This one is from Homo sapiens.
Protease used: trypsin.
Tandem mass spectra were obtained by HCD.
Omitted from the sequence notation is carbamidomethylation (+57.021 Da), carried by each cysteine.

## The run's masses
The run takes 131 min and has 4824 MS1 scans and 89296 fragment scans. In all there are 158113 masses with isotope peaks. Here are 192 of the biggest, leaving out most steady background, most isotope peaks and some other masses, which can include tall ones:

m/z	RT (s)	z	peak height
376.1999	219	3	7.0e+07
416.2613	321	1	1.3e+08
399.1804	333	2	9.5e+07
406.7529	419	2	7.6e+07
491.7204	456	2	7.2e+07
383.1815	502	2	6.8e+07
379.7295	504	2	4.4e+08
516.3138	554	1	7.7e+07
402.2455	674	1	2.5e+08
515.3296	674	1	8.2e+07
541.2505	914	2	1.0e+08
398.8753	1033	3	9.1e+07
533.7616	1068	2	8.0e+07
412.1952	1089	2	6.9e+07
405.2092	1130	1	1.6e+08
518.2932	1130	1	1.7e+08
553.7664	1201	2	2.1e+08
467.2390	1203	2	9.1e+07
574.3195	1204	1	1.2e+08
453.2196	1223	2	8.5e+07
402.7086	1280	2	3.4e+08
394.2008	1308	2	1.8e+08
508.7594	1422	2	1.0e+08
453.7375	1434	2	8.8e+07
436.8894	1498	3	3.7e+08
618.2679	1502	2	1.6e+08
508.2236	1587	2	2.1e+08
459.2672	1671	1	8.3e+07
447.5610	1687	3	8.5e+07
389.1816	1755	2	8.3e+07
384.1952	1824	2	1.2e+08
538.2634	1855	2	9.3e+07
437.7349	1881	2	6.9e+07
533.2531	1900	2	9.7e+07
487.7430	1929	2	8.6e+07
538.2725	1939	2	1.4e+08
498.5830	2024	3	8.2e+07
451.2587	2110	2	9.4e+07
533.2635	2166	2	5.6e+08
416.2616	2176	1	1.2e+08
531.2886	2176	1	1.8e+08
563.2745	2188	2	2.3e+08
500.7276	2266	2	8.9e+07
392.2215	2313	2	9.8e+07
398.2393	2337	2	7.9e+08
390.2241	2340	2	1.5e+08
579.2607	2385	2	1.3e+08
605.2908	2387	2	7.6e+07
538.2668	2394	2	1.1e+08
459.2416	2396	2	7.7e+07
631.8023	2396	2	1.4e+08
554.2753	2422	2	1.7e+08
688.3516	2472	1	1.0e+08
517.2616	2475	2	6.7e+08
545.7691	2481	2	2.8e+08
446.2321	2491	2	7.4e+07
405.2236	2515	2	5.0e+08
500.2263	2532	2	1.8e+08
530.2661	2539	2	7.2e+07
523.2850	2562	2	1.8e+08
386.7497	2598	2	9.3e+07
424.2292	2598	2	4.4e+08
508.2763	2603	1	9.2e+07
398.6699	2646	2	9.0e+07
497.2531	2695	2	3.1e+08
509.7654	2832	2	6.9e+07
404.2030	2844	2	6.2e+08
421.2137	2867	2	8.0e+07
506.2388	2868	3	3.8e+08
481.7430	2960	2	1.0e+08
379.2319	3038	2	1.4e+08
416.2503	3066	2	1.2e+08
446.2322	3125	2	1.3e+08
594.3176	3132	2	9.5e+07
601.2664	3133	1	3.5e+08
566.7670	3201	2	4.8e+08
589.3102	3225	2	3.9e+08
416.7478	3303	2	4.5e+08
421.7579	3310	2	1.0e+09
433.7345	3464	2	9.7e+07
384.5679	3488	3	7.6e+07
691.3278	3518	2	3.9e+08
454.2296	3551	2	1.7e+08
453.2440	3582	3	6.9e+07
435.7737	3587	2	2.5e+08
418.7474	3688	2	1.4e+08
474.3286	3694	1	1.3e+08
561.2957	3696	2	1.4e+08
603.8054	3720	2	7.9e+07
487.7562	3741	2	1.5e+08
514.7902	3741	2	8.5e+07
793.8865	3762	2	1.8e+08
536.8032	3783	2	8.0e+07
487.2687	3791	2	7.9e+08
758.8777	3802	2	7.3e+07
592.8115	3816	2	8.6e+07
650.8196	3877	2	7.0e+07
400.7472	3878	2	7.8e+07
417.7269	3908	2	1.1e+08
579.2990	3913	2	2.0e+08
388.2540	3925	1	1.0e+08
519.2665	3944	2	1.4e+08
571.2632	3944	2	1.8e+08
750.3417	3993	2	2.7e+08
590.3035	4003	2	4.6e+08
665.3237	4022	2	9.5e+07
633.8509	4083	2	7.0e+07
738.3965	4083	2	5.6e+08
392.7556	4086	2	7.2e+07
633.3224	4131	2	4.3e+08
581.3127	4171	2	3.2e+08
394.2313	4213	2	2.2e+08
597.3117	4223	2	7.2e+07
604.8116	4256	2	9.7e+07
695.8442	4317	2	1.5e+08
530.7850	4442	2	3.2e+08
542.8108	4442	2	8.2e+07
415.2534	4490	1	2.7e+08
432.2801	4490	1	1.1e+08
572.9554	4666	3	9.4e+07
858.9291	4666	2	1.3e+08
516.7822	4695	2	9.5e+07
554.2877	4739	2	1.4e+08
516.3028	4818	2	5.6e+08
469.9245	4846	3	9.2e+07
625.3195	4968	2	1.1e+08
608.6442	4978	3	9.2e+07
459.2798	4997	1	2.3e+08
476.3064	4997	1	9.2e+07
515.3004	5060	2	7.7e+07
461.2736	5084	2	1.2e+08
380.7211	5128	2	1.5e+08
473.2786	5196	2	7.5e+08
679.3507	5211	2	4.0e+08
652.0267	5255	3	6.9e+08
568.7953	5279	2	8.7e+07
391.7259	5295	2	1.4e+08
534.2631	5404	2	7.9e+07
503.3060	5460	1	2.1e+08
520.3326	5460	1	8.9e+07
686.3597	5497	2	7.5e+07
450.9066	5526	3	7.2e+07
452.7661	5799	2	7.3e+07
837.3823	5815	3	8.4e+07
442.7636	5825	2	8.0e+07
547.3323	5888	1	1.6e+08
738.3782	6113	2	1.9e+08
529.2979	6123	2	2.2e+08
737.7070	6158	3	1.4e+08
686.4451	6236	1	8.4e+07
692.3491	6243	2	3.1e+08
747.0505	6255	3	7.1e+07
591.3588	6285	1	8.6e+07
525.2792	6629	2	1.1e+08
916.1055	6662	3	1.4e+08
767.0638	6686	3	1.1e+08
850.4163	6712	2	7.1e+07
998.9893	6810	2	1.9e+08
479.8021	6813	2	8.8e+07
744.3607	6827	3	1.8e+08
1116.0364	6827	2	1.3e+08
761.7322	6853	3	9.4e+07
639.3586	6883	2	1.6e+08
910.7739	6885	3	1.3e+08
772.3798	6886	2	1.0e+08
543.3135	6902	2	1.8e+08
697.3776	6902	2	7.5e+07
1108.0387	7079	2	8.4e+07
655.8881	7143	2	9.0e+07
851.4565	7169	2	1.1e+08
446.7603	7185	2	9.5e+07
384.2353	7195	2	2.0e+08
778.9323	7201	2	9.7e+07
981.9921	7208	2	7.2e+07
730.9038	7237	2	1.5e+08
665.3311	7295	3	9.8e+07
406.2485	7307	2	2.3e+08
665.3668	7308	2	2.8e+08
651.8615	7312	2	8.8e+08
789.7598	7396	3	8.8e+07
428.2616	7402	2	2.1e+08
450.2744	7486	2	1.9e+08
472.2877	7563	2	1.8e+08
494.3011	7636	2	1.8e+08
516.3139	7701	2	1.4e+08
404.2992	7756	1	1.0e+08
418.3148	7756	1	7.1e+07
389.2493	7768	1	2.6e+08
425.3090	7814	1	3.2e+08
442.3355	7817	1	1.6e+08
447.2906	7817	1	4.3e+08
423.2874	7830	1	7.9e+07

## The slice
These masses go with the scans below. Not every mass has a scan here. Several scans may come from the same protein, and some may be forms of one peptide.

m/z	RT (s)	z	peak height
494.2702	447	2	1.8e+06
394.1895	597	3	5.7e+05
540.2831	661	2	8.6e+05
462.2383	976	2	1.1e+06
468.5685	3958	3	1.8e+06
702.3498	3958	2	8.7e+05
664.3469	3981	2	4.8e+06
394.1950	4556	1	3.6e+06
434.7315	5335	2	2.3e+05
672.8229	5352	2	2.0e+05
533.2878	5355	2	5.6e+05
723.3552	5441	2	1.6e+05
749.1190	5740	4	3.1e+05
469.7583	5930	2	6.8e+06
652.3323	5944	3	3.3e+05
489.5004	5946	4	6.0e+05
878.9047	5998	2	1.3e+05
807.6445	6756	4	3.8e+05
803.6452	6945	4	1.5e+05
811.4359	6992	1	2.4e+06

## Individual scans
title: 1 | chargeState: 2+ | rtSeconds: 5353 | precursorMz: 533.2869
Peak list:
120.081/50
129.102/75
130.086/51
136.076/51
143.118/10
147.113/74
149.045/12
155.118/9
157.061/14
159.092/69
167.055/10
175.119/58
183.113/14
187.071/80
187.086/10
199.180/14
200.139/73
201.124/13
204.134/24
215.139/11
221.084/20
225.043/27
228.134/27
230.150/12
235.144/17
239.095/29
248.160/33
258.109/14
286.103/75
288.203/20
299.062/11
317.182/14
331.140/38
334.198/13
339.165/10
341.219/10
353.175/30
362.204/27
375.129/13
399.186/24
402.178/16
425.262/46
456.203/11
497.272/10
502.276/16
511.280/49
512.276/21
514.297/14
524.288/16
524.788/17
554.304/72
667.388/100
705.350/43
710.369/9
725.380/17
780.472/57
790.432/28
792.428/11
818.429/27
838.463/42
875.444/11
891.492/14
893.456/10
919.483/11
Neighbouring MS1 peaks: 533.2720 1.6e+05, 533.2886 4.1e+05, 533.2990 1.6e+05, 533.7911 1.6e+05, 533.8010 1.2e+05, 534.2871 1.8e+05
Best candidate: (ac)-GGELLEHIR [0.85]
From: Ribosomal protein S6 kinase alpha-4 (RPS6KA4, O75676)
Peak assignments: {"y1": 175.119, "y2": 288.203, "y3": 425.262, "y4": 554.304, "y5": 667.388, "y5^2+": 334.198, "y6": 780.472, "b2": 157.061, "b3": 286.103, "b4": 399.186, "b5": 512.276, "a3": 258.109}

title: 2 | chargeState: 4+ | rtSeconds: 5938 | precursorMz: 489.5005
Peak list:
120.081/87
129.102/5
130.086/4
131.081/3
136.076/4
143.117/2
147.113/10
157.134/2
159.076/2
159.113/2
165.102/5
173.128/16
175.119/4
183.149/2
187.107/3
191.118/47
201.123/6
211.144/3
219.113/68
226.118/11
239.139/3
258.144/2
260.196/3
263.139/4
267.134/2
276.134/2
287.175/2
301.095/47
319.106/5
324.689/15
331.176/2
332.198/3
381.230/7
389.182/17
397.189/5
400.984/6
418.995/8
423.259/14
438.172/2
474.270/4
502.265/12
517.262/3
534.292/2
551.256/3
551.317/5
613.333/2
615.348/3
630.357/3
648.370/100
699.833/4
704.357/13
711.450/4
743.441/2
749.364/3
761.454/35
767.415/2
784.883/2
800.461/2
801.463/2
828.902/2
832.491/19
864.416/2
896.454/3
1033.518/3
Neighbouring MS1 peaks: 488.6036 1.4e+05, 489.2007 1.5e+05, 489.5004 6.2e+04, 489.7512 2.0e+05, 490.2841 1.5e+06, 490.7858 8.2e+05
Best candidate: SLVSAVSFMHEEAGVVHR [0.90]
From: Ribosomal protein S6 kinase alpha-4 (RPS6KA4, O75676)
Peak assignments: {"y1": 175.119, "y7": 767.415, "y8": 896.454, "y9": 1033.518, "y9^2+": 517.262, "y12^2+": 699.833, "y13^2+": 749.364, "y14^2+": 784.883, "b2": 201.123, "a2": 173.128, "F immonium": 120.081}
Another precursor seems to contribute: FALPQYLK/2 at m/z 490.28, with y1 147.113, b2 219.113, y2 260.196, b3 332.198, y3 423.259, y4 551.317, y5 648.370, y6 761.454, y7 832.491

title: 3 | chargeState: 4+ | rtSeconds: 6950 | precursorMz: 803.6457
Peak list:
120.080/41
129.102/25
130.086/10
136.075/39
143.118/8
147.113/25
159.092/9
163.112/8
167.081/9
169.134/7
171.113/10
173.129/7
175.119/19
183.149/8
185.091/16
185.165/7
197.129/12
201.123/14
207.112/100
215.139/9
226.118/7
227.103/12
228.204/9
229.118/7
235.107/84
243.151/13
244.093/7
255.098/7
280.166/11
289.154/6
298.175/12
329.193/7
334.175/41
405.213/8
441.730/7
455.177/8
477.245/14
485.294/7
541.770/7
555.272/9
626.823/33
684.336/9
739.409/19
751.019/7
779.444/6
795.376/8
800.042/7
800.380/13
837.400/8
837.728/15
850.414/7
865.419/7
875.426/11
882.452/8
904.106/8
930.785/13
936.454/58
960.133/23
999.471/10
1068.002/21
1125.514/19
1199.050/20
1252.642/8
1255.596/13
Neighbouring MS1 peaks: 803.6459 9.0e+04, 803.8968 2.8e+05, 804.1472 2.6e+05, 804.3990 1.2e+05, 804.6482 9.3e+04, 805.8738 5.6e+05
Best candidate: SFVAPSILFDHNNAVMTDGLEAPGAGDRPGR [0.99]
From: Ribosomal protein S6 kinase alpha-4 (RPS6KA4, O75676)
Peak assignments: {"y1": 175.119, "y3": 329.193, "y4": 485.294, "y4^2+": 243.151, "y9": 882.452, "y9^2+": 441.730, "y10^2+": 477.245, "y11^2+": 541.770, "y13": 1252.642, "y13^2+": 626.823, "y14^2+": 684.336, "y16^2+": 800.380, "y20^2+": 999.471, "y21^2+": 1068.002, "y22^2+": 1125.514, "y23^2+": 1199.050, "y24^2+": 1255.596, "y24^3+": 837.400, "y26^3+": 904.106, "y27^3+": 936.454, "y28^3+": 960.133, "b2": 235.107, "b3": 334.175, "b4": 405.213, "y9-NH3": 865.419, "a2": 207.112, "int. VA-CO": 143.118, "int. PS-H2O": 167.081, "int. VA": 171.113, "int. SI-CO": 173.129, "int. PS": 185.091, "int. SI": 201.123, "int. APG": 226.118, "int. AGD": 244.093, "int. PSI-H2O": 280.166, "int. PSI": 298.175, "F immonium": 120.080, "y24^3+ isotope": 837.728}

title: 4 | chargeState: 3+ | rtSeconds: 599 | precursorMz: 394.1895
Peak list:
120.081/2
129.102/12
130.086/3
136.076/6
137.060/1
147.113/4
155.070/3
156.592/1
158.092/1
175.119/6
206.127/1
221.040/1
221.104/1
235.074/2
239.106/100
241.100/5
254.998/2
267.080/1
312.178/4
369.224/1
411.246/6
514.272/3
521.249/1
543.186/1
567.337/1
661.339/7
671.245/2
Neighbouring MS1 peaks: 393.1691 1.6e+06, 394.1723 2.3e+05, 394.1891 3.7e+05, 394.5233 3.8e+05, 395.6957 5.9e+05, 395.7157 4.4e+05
Best candidate: M(ox)HEEAGVVHR [0.90]
From: Ribosomal protein S6 kinase alpha-4 (RPS6KA4, O75676)
Peak assignments: {"y1": 175.119, "y2": 312.178, "y2^2+": 156.592, "y3": 411.246, "y3^2+": 206.127, "y5": 567.337, "b4": 543.186, "b6": 671.245, "y1-NH3": 158.092, "b2-CH4SO": 221.104}

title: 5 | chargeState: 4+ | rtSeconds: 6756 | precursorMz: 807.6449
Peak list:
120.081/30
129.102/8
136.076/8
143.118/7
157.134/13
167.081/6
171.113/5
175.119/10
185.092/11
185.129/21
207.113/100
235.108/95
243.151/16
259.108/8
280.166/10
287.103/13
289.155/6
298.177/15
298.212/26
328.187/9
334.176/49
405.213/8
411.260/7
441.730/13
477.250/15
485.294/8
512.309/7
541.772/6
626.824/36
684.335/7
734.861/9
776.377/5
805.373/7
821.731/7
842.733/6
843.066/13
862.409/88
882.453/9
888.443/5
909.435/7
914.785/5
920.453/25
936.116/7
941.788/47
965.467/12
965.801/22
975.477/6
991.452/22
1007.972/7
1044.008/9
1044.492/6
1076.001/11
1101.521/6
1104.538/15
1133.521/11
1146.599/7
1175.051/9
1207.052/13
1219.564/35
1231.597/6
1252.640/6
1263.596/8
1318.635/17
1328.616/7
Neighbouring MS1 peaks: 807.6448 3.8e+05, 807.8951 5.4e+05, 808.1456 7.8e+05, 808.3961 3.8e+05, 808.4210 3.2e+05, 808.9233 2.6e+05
Relative to scan 3, this peptide measures about 16.00 Da heavier. Recurring here: that scan's y4^2+, y9, y9^2+, y10^2+, y11^2+, y13, y13^2+ and y14^2+. Moved by the same mass, divided by the ion's charge: that scan's y21^2+ to 1076.001, y22^2+ to 1133.521, y23^2+ to 1207.052, y24^2+ to 1263.596, y24^3+ to 842.733.
Best candidate: SFVAPSILFDHNNAVM(ox)TDGLEAPGAGDRPGR [0.98]
From: Ribosomal protein S6 kinase alpha-4 (RPS6KA4, O75676)
Peak assignments: {"y1": 175.119, "y4": 485.294, "y4^2+": 243.151, "y9": 882.453, "y9^2+": 441.730, "y10^2+": 477.250, "y11^2+": 541.772, "y13": 1252.640, "y13^2+": 626.824, "y14^2+": 684.335, "y15^2+": 734.861, "y21^2+": 1076.001, "y22^2+": 1133.521, "y23^2+": 1207.052, "y24^2+": 1263.596, "y24^3+": 842.733, "y26^3+": 909.435, "y27^3+": 941.788, "y28^3+": 965.467, "b2": 235.108, "b3": 334.176, "b4": 405.213, "y21-CH4SO^2+": 1044.008, "y22-CH4SO^2+": 1101.521, "y23-CH4SO^2+": 1175.051, "y24-CH4SO^2+": 1231.597, "b19-H2O^2+": 1007.972, "a2": 207.113, "int. VA-CO": 143.118, "int. PS-H2O": 167.081, "int. VA": 171.113, "int. PS": 185.092, "int. PSI-H2O": 280.166, "int. PSI": 298.177, "int. PSIL": 411.260, "F immonium": 120.081, "y24^3+ isotope": 843.066, "y28^3+ isotope": 965.801}

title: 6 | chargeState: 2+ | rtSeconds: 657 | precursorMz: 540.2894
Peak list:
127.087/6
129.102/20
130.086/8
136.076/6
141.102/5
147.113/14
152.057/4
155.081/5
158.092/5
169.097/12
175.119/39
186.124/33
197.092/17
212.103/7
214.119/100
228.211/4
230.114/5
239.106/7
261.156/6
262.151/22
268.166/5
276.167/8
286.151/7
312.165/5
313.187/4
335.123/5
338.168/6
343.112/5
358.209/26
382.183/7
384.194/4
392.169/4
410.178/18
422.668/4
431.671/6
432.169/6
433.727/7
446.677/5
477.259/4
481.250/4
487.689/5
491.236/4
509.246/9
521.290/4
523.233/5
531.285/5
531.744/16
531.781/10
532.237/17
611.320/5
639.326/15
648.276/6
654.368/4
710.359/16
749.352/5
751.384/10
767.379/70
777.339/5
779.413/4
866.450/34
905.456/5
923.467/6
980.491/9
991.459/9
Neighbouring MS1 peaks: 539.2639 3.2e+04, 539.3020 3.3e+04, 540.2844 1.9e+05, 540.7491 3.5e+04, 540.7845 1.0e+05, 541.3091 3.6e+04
Best candidate: RGSPAPANPGR [0.99]
From: Ribosomal protein S6 kinase alpha-4 (RPS6KA4, O75676)
Peak assignments: {"y1": 175.119, "y6": 611.320, "y8": 779.413, "y9": 866.450, "y9^2+": 433.727, "y10": 923.467, "b8": 751.384, "b10": 905.456, "y1-NH3": 158.092, "y3-NH3": 312.165, "precursor-H2O^2+": 531.285, "precursor-NH3^2+": 531.781}
Another precursor seems to contribute: VNVGAGSHPNK/2 at m/z 540.28, with y1 147.113, b2 214.119, y2 261.156, b3 313.187, y3 358.209, y7 710.359, y8 767.379, y10 980.491

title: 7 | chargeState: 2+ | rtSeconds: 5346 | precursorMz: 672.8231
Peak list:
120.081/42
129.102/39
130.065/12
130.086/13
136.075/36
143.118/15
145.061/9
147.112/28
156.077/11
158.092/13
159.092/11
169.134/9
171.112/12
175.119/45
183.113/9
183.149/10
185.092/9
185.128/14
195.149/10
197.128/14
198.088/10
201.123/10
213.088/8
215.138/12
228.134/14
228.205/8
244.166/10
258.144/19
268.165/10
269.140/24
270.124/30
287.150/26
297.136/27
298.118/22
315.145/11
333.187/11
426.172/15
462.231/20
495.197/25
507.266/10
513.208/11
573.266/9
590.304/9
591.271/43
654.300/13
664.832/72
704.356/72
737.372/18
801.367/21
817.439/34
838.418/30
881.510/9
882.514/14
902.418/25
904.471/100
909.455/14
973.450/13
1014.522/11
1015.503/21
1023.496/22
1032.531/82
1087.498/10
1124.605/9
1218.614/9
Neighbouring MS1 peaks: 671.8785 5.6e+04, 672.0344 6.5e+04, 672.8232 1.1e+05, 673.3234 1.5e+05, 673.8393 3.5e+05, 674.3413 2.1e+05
Best candidate: SGLNATFM(ox)AFNR [0.99]
From: Ribosomal protein S6 kinase alpha-4 (RPS6KA4, O75676)
Peak assignments: {"y1": 175.119, "y4": 507.266, "y5": 654.300, "y6": 801.367, "y7": 902.418, "y8": 973.450, "y9": 1087.498, "b2": 145.061, "b3": 258.144, "y1-NH3": 158.092, "y5-CH4SO": 590.304, "y6-CH4SO": 737.372, "y7-CH4SO": 838.418, "y8-CH4SO": 909.455, "y9-CH4SO": 1023.496, "F immonium": 120.081}

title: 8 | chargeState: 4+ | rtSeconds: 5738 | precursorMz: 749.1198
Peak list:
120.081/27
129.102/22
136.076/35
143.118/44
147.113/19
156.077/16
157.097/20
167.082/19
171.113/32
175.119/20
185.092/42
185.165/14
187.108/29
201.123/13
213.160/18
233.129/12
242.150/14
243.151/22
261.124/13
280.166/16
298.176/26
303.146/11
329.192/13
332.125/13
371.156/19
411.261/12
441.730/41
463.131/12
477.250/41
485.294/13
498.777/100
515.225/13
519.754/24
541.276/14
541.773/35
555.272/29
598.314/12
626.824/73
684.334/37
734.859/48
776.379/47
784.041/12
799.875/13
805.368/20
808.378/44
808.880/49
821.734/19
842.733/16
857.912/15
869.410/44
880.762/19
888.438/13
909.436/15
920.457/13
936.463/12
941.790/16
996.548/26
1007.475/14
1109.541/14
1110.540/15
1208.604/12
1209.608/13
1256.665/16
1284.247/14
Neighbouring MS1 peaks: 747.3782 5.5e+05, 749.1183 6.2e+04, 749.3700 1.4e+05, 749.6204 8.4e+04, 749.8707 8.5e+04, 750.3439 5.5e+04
Relative to scan 5, the neutral mass is about 234.10 Da lighter. The peaks in common include scan 5's y10^2+, y11^2+, y13^2+, y14^2+, y15^2+, y24^3+, y26^3+ and y27^3+. Shifted by that mass: that scan's b4 to 171.113 (b2 here).
Best candidate: VAPSILFDHNNAVM(ox)TDGLEAPGAGDRPGR [0.99]
From: Ribosomal protein S6 kinase alpha-4 (RPS6KA4, O75676)
Peak assignments: {"y1": 175.119, "y3": 329.192, "y4": 485.294, "y4^2+": 243.151, "y9^2+": 441.730, "y10^2+": 477.250, "y11^2+": 541.773, "y12^2+": 598.314, "y13^2+": 626.824, "y14^2+": 684.334, "y15^2+": 734.859, "y16^2+": 808.378, "y17^2+": 857.912, "y20^2+": 1007.475, "y24^3+": 842.733, "y26^3+": 909.436, "y27^3+": 941.790, "b2": 171.113, "b11": 1208.604, "y10-NH3": 936.463, "y16-CH4SO^2+": 776.379, "a2": 143.118, "int. PS-CO": 157.097, "int. PS-H2O": 167.082, "int. PS": 185.092, "int. SI": 201.123, "int. PSI-H2O": 280.166, "int. PSI": 298.176, "int. PSIL": 411.261, "F immonium": 120.081, "y16^2+ isotope": 808.880, "b11 isotope": 1209.608}

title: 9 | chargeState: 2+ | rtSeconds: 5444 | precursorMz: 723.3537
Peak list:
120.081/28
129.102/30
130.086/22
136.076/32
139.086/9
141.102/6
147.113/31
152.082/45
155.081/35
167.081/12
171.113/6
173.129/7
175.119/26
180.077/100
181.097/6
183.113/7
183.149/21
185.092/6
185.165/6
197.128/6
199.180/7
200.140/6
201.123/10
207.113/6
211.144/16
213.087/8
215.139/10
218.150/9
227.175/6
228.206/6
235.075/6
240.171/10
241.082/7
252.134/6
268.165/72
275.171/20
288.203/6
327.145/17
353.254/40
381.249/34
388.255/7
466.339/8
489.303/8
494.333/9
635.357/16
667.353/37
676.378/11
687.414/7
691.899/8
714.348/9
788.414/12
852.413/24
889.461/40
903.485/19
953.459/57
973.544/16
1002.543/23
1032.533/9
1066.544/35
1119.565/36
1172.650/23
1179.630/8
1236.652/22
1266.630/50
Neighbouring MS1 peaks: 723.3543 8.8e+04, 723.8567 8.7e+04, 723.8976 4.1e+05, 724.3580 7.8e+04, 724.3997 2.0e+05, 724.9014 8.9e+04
Best candidate: (ac)-HFSESEASQILR [0.80]
From: Ribosomal protein S6 kinase alpha-4 (RPS6KA4, O75676), if the peptide is right
Peak assignments: {"y1": 175.119, "y2": 288.203, "y6": 687.414, "y8": 903.485, "y9": 1032.533, "y10": 1119.565, "y11": 1266.630, "b1": 180.077, "b2": 327.145, "a1": 152.082, "precursor-H2O^2+": 714.348, "F immonium": 120.081}

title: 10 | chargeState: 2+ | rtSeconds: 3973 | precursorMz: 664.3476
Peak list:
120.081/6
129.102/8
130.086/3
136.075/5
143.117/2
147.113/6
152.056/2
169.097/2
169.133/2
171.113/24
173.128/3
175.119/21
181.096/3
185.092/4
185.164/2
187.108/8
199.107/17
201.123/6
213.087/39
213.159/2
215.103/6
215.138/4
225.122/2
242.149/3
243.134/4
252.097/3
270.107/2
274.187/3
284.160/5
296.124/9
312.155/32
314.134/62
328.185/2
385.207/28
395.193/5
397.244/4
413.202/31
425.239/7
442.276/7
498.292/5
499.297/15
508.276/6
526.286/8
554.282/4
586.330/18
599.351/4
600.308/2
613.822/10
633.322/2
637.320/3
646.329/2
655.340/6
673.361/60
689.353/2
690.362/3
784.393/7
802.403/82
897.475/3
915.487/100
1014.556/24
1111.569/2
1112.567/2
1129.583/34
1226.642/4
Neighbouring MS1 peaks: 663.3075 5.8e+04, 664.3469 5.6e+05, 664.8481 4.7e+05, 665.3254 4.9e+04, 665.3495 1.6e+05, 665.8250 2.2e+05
Best candidate: TPDVLESSGPAVR [0.99]
From: Ribosomal protein S6 kinase alpha-4 (RPS6KA4, O75676)
Peak assignments: {"y1": 175.119, "y2": 274.187, "y4": 442.276, "y5": 499.297, "y6": 586.330, "y7": 673.361, "y8": 802.403, "y9": 915.487, "y10": 1014.556, "y11": 1129.583, "y12": 1226.642, "y12^2+": 613.822, "b2": 199.107, "b3": 314.134, "b4": 413.202, "b5": 526.286, "y8-H2O": 784.393, "y9-H2O": 897.475, "y11-H2O": 1111.569, "b2-H2O": 181.096, "b3-H2O": 296.124, "b4-H2O": 395.193, "b5-H2O": 508.276, "b6-H2O": 637.320, "a2": 171.113, "a4": 385.207, "a5": 498.292, "int. PA": 169.097, "int. PD-CO": 185.092, "int. VL-CO": 185.164, "int. DV-CO": 187.108, "int. PD": 213.087, "int. VL": 213.159, "int. DV": 215.103, "int. LE-CO": 215.138, "int. LE-H2O": 225.122, "int. LE": 243.134, "int. PDV": 312.155, "int. DVL": 328.185, "int. PDVL": 425.239, "int. PDVLE": 554.282, "y11-H2O isotope": 1112.567}

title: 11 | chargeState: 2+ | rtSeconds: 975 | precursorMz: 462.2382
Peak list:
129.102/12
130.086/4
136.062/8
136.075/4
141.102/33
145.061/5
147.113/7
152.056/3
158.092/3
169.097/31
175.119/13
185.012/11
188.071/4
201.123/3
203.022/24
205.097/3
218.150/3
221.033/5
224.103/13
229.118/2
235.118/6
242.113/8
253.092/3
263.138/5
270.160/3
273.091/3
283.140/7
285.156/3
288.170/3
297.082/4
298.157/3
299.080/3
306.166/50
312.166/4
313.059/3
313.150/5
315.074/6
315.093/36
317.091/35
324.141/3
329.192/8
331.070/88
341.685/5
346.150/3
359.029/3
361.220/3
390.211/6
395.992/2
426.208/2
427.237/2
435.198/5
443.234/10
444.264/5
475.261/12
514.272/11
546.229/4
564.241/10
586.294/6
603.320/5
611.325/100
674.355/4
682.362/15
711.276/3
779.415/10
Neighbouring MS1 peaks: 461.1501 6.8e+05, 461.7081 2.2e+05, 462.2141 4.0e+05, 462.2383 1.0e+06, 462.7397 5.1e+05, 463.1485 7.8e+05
Compared with scan 6, this peptide measures about 156.10 Da lighter. Recurring here: scan 6's y1, y6 and y8.
Best candidate: GSPAPANPGR [0.99]
From: Ribosomal protein S6 kinase alpha-4 (RPS6KA4, O75676)
Peak assignments: {"y1": 175.119, "y3": 329.192, "y4": 443.234, "y5": 514.272, "y6": 611.325, "y6^2+": 306.166, "y7": 682.362, "y7^2+": 341.685, "y8": 779.415, "y8^2+": 390.211, "b2": 145.061, "b3": 242.113, "b4": 313.150, "y1-NH3": 158.092, "y3-NH3": 312.166, "y4-NH3": 426.208, "b3-H2O": 224.103, "a4": 285.156, "int. PAN": 283.140}
Another precursor seems to contribute: HPEAEM(ox)AQNSVR/3 at m/z 462.21, with b2 235.118, y3 361.220, b4 435.198, y4 475.261, b5 564.241, y5 603.320, y6 674.355, b6 711.276

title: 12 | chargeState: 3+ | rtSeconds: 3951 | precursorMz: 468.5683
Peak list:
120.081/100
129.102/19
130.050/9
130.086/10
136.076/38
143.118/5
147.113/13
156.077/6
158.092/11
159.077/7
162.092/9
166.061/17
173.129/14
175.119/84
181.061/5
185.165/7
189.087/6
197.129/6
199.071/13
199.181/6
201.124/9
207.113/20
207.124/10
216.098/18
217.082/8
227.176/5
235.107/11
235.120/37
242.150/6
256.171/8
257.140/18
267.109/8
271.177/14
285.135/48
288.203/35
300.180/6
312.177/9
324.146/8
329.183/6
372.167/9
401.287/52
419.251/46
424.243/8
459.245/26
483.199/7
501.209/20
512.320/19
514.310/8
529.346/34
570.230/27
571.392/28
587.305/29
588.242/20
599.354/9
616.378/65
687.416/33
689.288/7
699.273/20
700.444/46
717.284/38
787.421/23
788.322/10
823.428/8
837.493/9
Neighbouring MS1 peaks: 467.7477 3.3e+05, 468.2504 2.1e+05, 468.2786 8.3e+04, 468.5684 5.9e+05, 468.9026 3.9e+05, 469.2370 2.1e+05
Best candidate: HFSESEASQILR [0.99]
From: Ribosomal protein S6 kinase alpha-4 (RPS6KA4, O75676)
Peak assignments: {"y1": 175.119, "y2": 288.203, "y3": 401.287, "y4": 529.346, "y5": 616.378, "y6": 687.416, "b2": 285.135, "b3": 372.167, "b4": 501.209, "b5": 588.242, "b6": 717.284, "b7": 788.322, "y1-NH3": 158.092, "y2-NH3": 271.177, "y4-NH3": 512.320, "y5-NH3": 599.354, "y5-NH3^2+": 300.180, "b4-H2O": 483.199, "b5-H2O": 570.230, "b6-H2O": 699.273, "a2": 257.140, "a6": 689.288, "int. AS": 159.077, "int. SE-CO": 189.087, "int. SE-H2O": 199.071, "int. IL-CO": 199.181, "int. FS-CO": 207.113, "int. SQ": 216.098, "int. SE": 217.082, "int. IL": 227.176, "int. FS": 235.107, "int. QI": 242.150, "int. SQI": 329.183, "F immonium": 120.081}

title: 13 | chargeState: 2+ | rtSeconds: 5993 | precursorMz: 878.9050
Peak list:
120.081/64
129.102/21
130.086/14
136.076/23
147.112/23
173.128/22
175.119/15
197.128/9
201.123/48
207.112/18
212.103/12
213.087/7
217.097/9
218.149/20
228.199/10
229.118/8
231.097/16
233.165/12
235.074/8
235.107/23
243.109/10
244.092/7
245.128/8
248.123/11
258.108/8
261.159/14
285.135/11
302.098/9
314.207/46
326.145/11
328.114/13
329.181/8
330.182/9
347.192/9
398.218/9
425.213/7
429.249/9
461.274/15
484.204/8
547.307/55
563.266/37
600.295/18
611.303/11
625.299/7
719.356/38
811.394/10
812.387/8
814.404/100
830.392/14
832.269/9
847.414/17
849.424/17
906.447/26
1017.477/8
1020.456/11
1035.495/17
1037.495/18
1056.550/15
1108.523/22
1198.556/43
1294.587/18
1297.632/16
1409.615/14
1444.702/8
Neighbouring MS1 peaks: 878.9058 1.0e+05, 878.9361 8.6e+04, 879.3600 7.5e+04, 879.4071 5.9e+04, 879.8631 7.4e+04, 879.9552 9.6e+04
Best candidate: FSLDGEAW(kyn)QGVSEEAK [0.90]
From: Ribosomal protein S6 kinase alpha-4 (RPS6KA4, O75676)
Peak assignments: {"y1": 147.112, "y2": 218.149, "y3": 347.192, "y5": 563.266, "y7": 719.356, "y8": 847.414, "y9": 1037.495, "y10": 1108.523, "y12": 1294.587, "y13": 1409.615, "b2": 235.107, "y1-H2O": 129.102, "y1-NH3": 130.086, "y2-NH3": 201.123, "y3-H2O": 329.181, "y8-NH3": 830.392, "b2-H2O": 217.097, "b3-H2O": 330.182, "a2": 207.112, "int. GEA": 258.108, "int. DGE": 302.098, "F immonium": 120.081}

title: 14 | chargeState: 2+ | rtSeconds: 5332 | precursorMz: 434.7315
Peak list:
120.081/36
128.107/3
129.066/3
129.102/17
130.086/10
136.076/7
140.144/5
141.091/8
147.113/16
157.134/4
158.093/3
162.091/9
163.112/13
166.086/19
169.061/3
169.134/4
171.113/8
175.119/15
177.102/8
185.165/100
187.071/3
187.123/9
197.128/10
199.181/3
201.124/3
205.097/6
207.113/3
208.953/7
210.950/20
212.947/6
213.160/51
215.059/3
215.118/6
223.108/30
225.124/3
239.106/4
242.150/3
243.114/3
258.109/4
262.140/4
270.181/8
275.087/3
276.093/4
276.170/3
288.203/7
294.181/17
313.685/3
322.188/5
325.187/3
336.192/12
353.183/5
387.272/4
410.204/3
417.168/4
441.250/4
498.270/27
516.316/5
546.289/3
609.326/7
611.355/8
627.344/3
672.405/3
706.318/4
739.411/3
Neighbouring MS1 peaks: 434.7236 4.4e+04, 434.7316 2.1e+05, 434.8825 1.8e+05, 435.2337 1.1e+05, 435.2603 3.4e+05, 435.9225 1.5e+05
Best candidate: EGALGFFK [0.99]
From: Mitochondrial thiamine pyrophosphate carrier (SLC25A19, Q9HC21)
Peak assignments: {"y1": 147.113, "y2": 294.181, "y3": 441.250, "y4": 498.270, "y5": 611.355, "y7": 739.411, "b2": 187.071, "b3": 258.109, "y1-H2O": 129.102, "y1-NH3": 130.086, "y2-H2O": 276.170, "b2-H2O": 169.061, "b4-H2O": 353.183, "b5-H2O": 410.204, "int. GAL": 242.150, "F immonium": 120.081}

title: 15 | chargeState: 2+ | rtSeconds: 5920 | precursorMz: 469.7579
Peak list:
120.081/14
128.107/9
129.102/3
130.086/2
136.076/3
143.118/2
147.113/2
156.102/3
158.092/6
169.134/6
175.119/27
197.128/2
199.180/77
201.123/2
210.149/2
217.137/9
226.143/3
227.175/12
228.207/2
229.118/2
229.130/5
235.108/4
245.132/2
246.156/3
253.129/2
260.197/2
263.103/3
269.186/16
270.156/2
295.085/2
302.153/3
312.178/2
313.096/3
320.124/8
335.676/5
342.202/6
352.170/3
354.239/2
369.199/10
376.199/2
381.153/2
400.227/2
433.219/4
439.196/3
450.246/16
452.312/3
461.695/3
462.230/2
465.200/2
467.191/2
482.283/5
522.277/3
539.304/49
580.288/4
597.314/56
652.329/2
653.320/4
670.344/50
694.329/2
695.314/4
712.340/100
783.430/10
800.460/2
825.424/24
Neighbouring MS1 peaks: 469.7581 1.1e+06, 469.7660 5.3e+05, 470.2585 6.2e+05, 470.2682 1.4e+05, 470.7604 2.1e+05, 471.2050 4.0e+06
Best candidate: IIDFGFAR [0.99]
From: Ribosomal protein S6 kinase alpha-4 (RPS6KA4, O75676) (or a close relative)
Peak assignments: {"y1": 175.119, "y2": 246.156, "y4": 450.246, "y5": 597.314, "y6": 712.340, "y7": 825.424, "b2": 227.175, "b3": 342.202, "y1-NH3": 158.092, "y2-NH3": 229.130, "y3-NH3": 376.199, "y4-NH3": 433.219, "y5-NH3": 580.288, "y6-H2O": 694.329, "y6-NH3": 695.314, "a2": 199.180, "int. ID-CO": 201.123, "int. ID": 229.118, "int. DF-CO": 235.108, "int. DF": 263.103, "int. DFG": 320.124, "int. DFGF": 467.191, "F immonium": 120.081}

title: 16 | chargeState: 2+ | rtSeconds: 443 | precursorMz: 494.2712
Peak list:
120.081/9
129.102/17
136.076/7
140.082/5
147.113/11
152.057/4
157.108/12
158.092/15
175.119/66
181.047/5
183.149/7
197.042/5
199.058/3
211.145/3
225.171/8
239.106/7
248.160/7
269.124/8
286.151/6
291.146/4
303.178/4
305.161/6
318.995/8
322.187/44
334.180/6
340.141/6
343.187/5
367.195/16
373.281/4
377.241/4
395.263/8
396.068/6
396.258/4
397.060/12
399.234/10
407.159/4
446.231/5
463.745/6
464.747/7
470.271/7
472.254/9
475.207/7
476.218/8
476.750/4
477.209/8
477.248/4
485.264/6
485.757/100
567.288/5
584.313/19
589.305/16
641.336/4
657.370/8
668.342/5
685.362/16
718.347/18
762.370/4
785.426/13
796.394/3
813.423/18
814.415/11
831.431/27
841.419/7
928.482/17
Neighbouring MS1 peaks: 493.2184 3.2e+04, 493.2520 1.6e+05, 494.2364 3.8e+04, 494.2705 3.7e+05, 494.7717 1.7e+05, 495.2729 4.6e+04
Best candidate: RLEANTQR [0.99]
From: Ribosomal protein S6 kinase alpha-4 (RPS6KA4, O75676)
Peak assignments: {"y1": 175.119, "y2": 303.178, "y5": 589.305, "y6": 718.347, "y7": 831.431, "b3": 399.234, "b4": 470.271, "b5": 584.313, "b6": 685.362, "b6^2+": 343.187, "b7": 813.423, "y1-H2O": 157.108, "y1-NH3": 158.092, "y2-NH3": 286.151, "b5-NH3": 567.288, "b6-NH3": 668.342, "b6-H2O^2+": 334.180, "b7-NH3": 796.394, "a6": 657.370, "a7": 785.426, "precursor-H2O^2+": 485.264, "precursor-NH3^2+": 485.757}

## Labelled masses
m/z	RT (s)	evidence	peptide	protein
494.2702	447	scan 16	RLEANTQR	RPS6KA4
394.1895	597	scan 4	M(ox)HEEAGVVHR	RPS6KA4
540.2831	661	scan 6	RGSPAPANPGR	RPS6KA4
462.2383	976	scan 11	GSPAPANPGR	RPS6KA4
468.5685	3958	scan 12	HFSESEASQILR	RPS6KA4
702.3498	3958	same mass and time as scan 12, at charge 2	HFSESEASQILR	RPS6KA4
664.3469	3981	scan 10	TPDVLESSGPAVR	RPS6KA4
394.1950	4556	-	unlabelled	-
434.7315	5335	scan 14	EGALGFFK	SLC25A19
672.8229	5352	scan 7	SGLNATFM(ox)AFNR	RPS6KA4
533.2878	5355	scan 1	(ac)-GGELLEHIR	RPS6KA4
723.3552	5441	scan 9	(ac)-HFSESEASQILR (uncertain)	RPS6KA4, if the peptide is right
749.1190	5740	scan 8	VAPSILFDHNNAVM(ox)TDGLEAPGAGDRPGR	RPS6KA4
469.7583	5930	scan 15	IIDFGFAR	RPS6KA4 (or a close relative)
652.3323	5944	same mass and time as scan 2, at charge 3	SLVSAVSFMHEEAGVVHR	RPS6KA4
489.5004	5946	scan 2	SLVSAVSFMHEEAGVVHR	RPS6KA4
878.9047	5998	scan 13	FSLDGEAW(kyn)QGVSEEAK	RPS6KA4
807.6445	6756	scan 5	SFVAPSILFDHNNAVM(ox)TDGLEAPGAGDRPGR	RPS6KA4
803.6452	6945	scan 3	SFVAPSILFDHNNAVMTDGLEAPGAGDRPGR	RPS6KA4
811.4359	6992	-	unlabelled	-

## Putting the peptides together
- Scans 1, 2, 3, 4, 5, 6, 7, 8, 10, 11, 12, 13, 15 and 16: 13 peptides of Ribosomal protein S6 kinase alpha-4 (RPS6KA4, O75676). These scans cover residues 360-390, 445-452, 488-496, 500-529, 549-556, 633-648, 687-711 and 743-753 of its 772 residues. 1 of the peptides could also come from a close relative. Scan 9 may belong here too.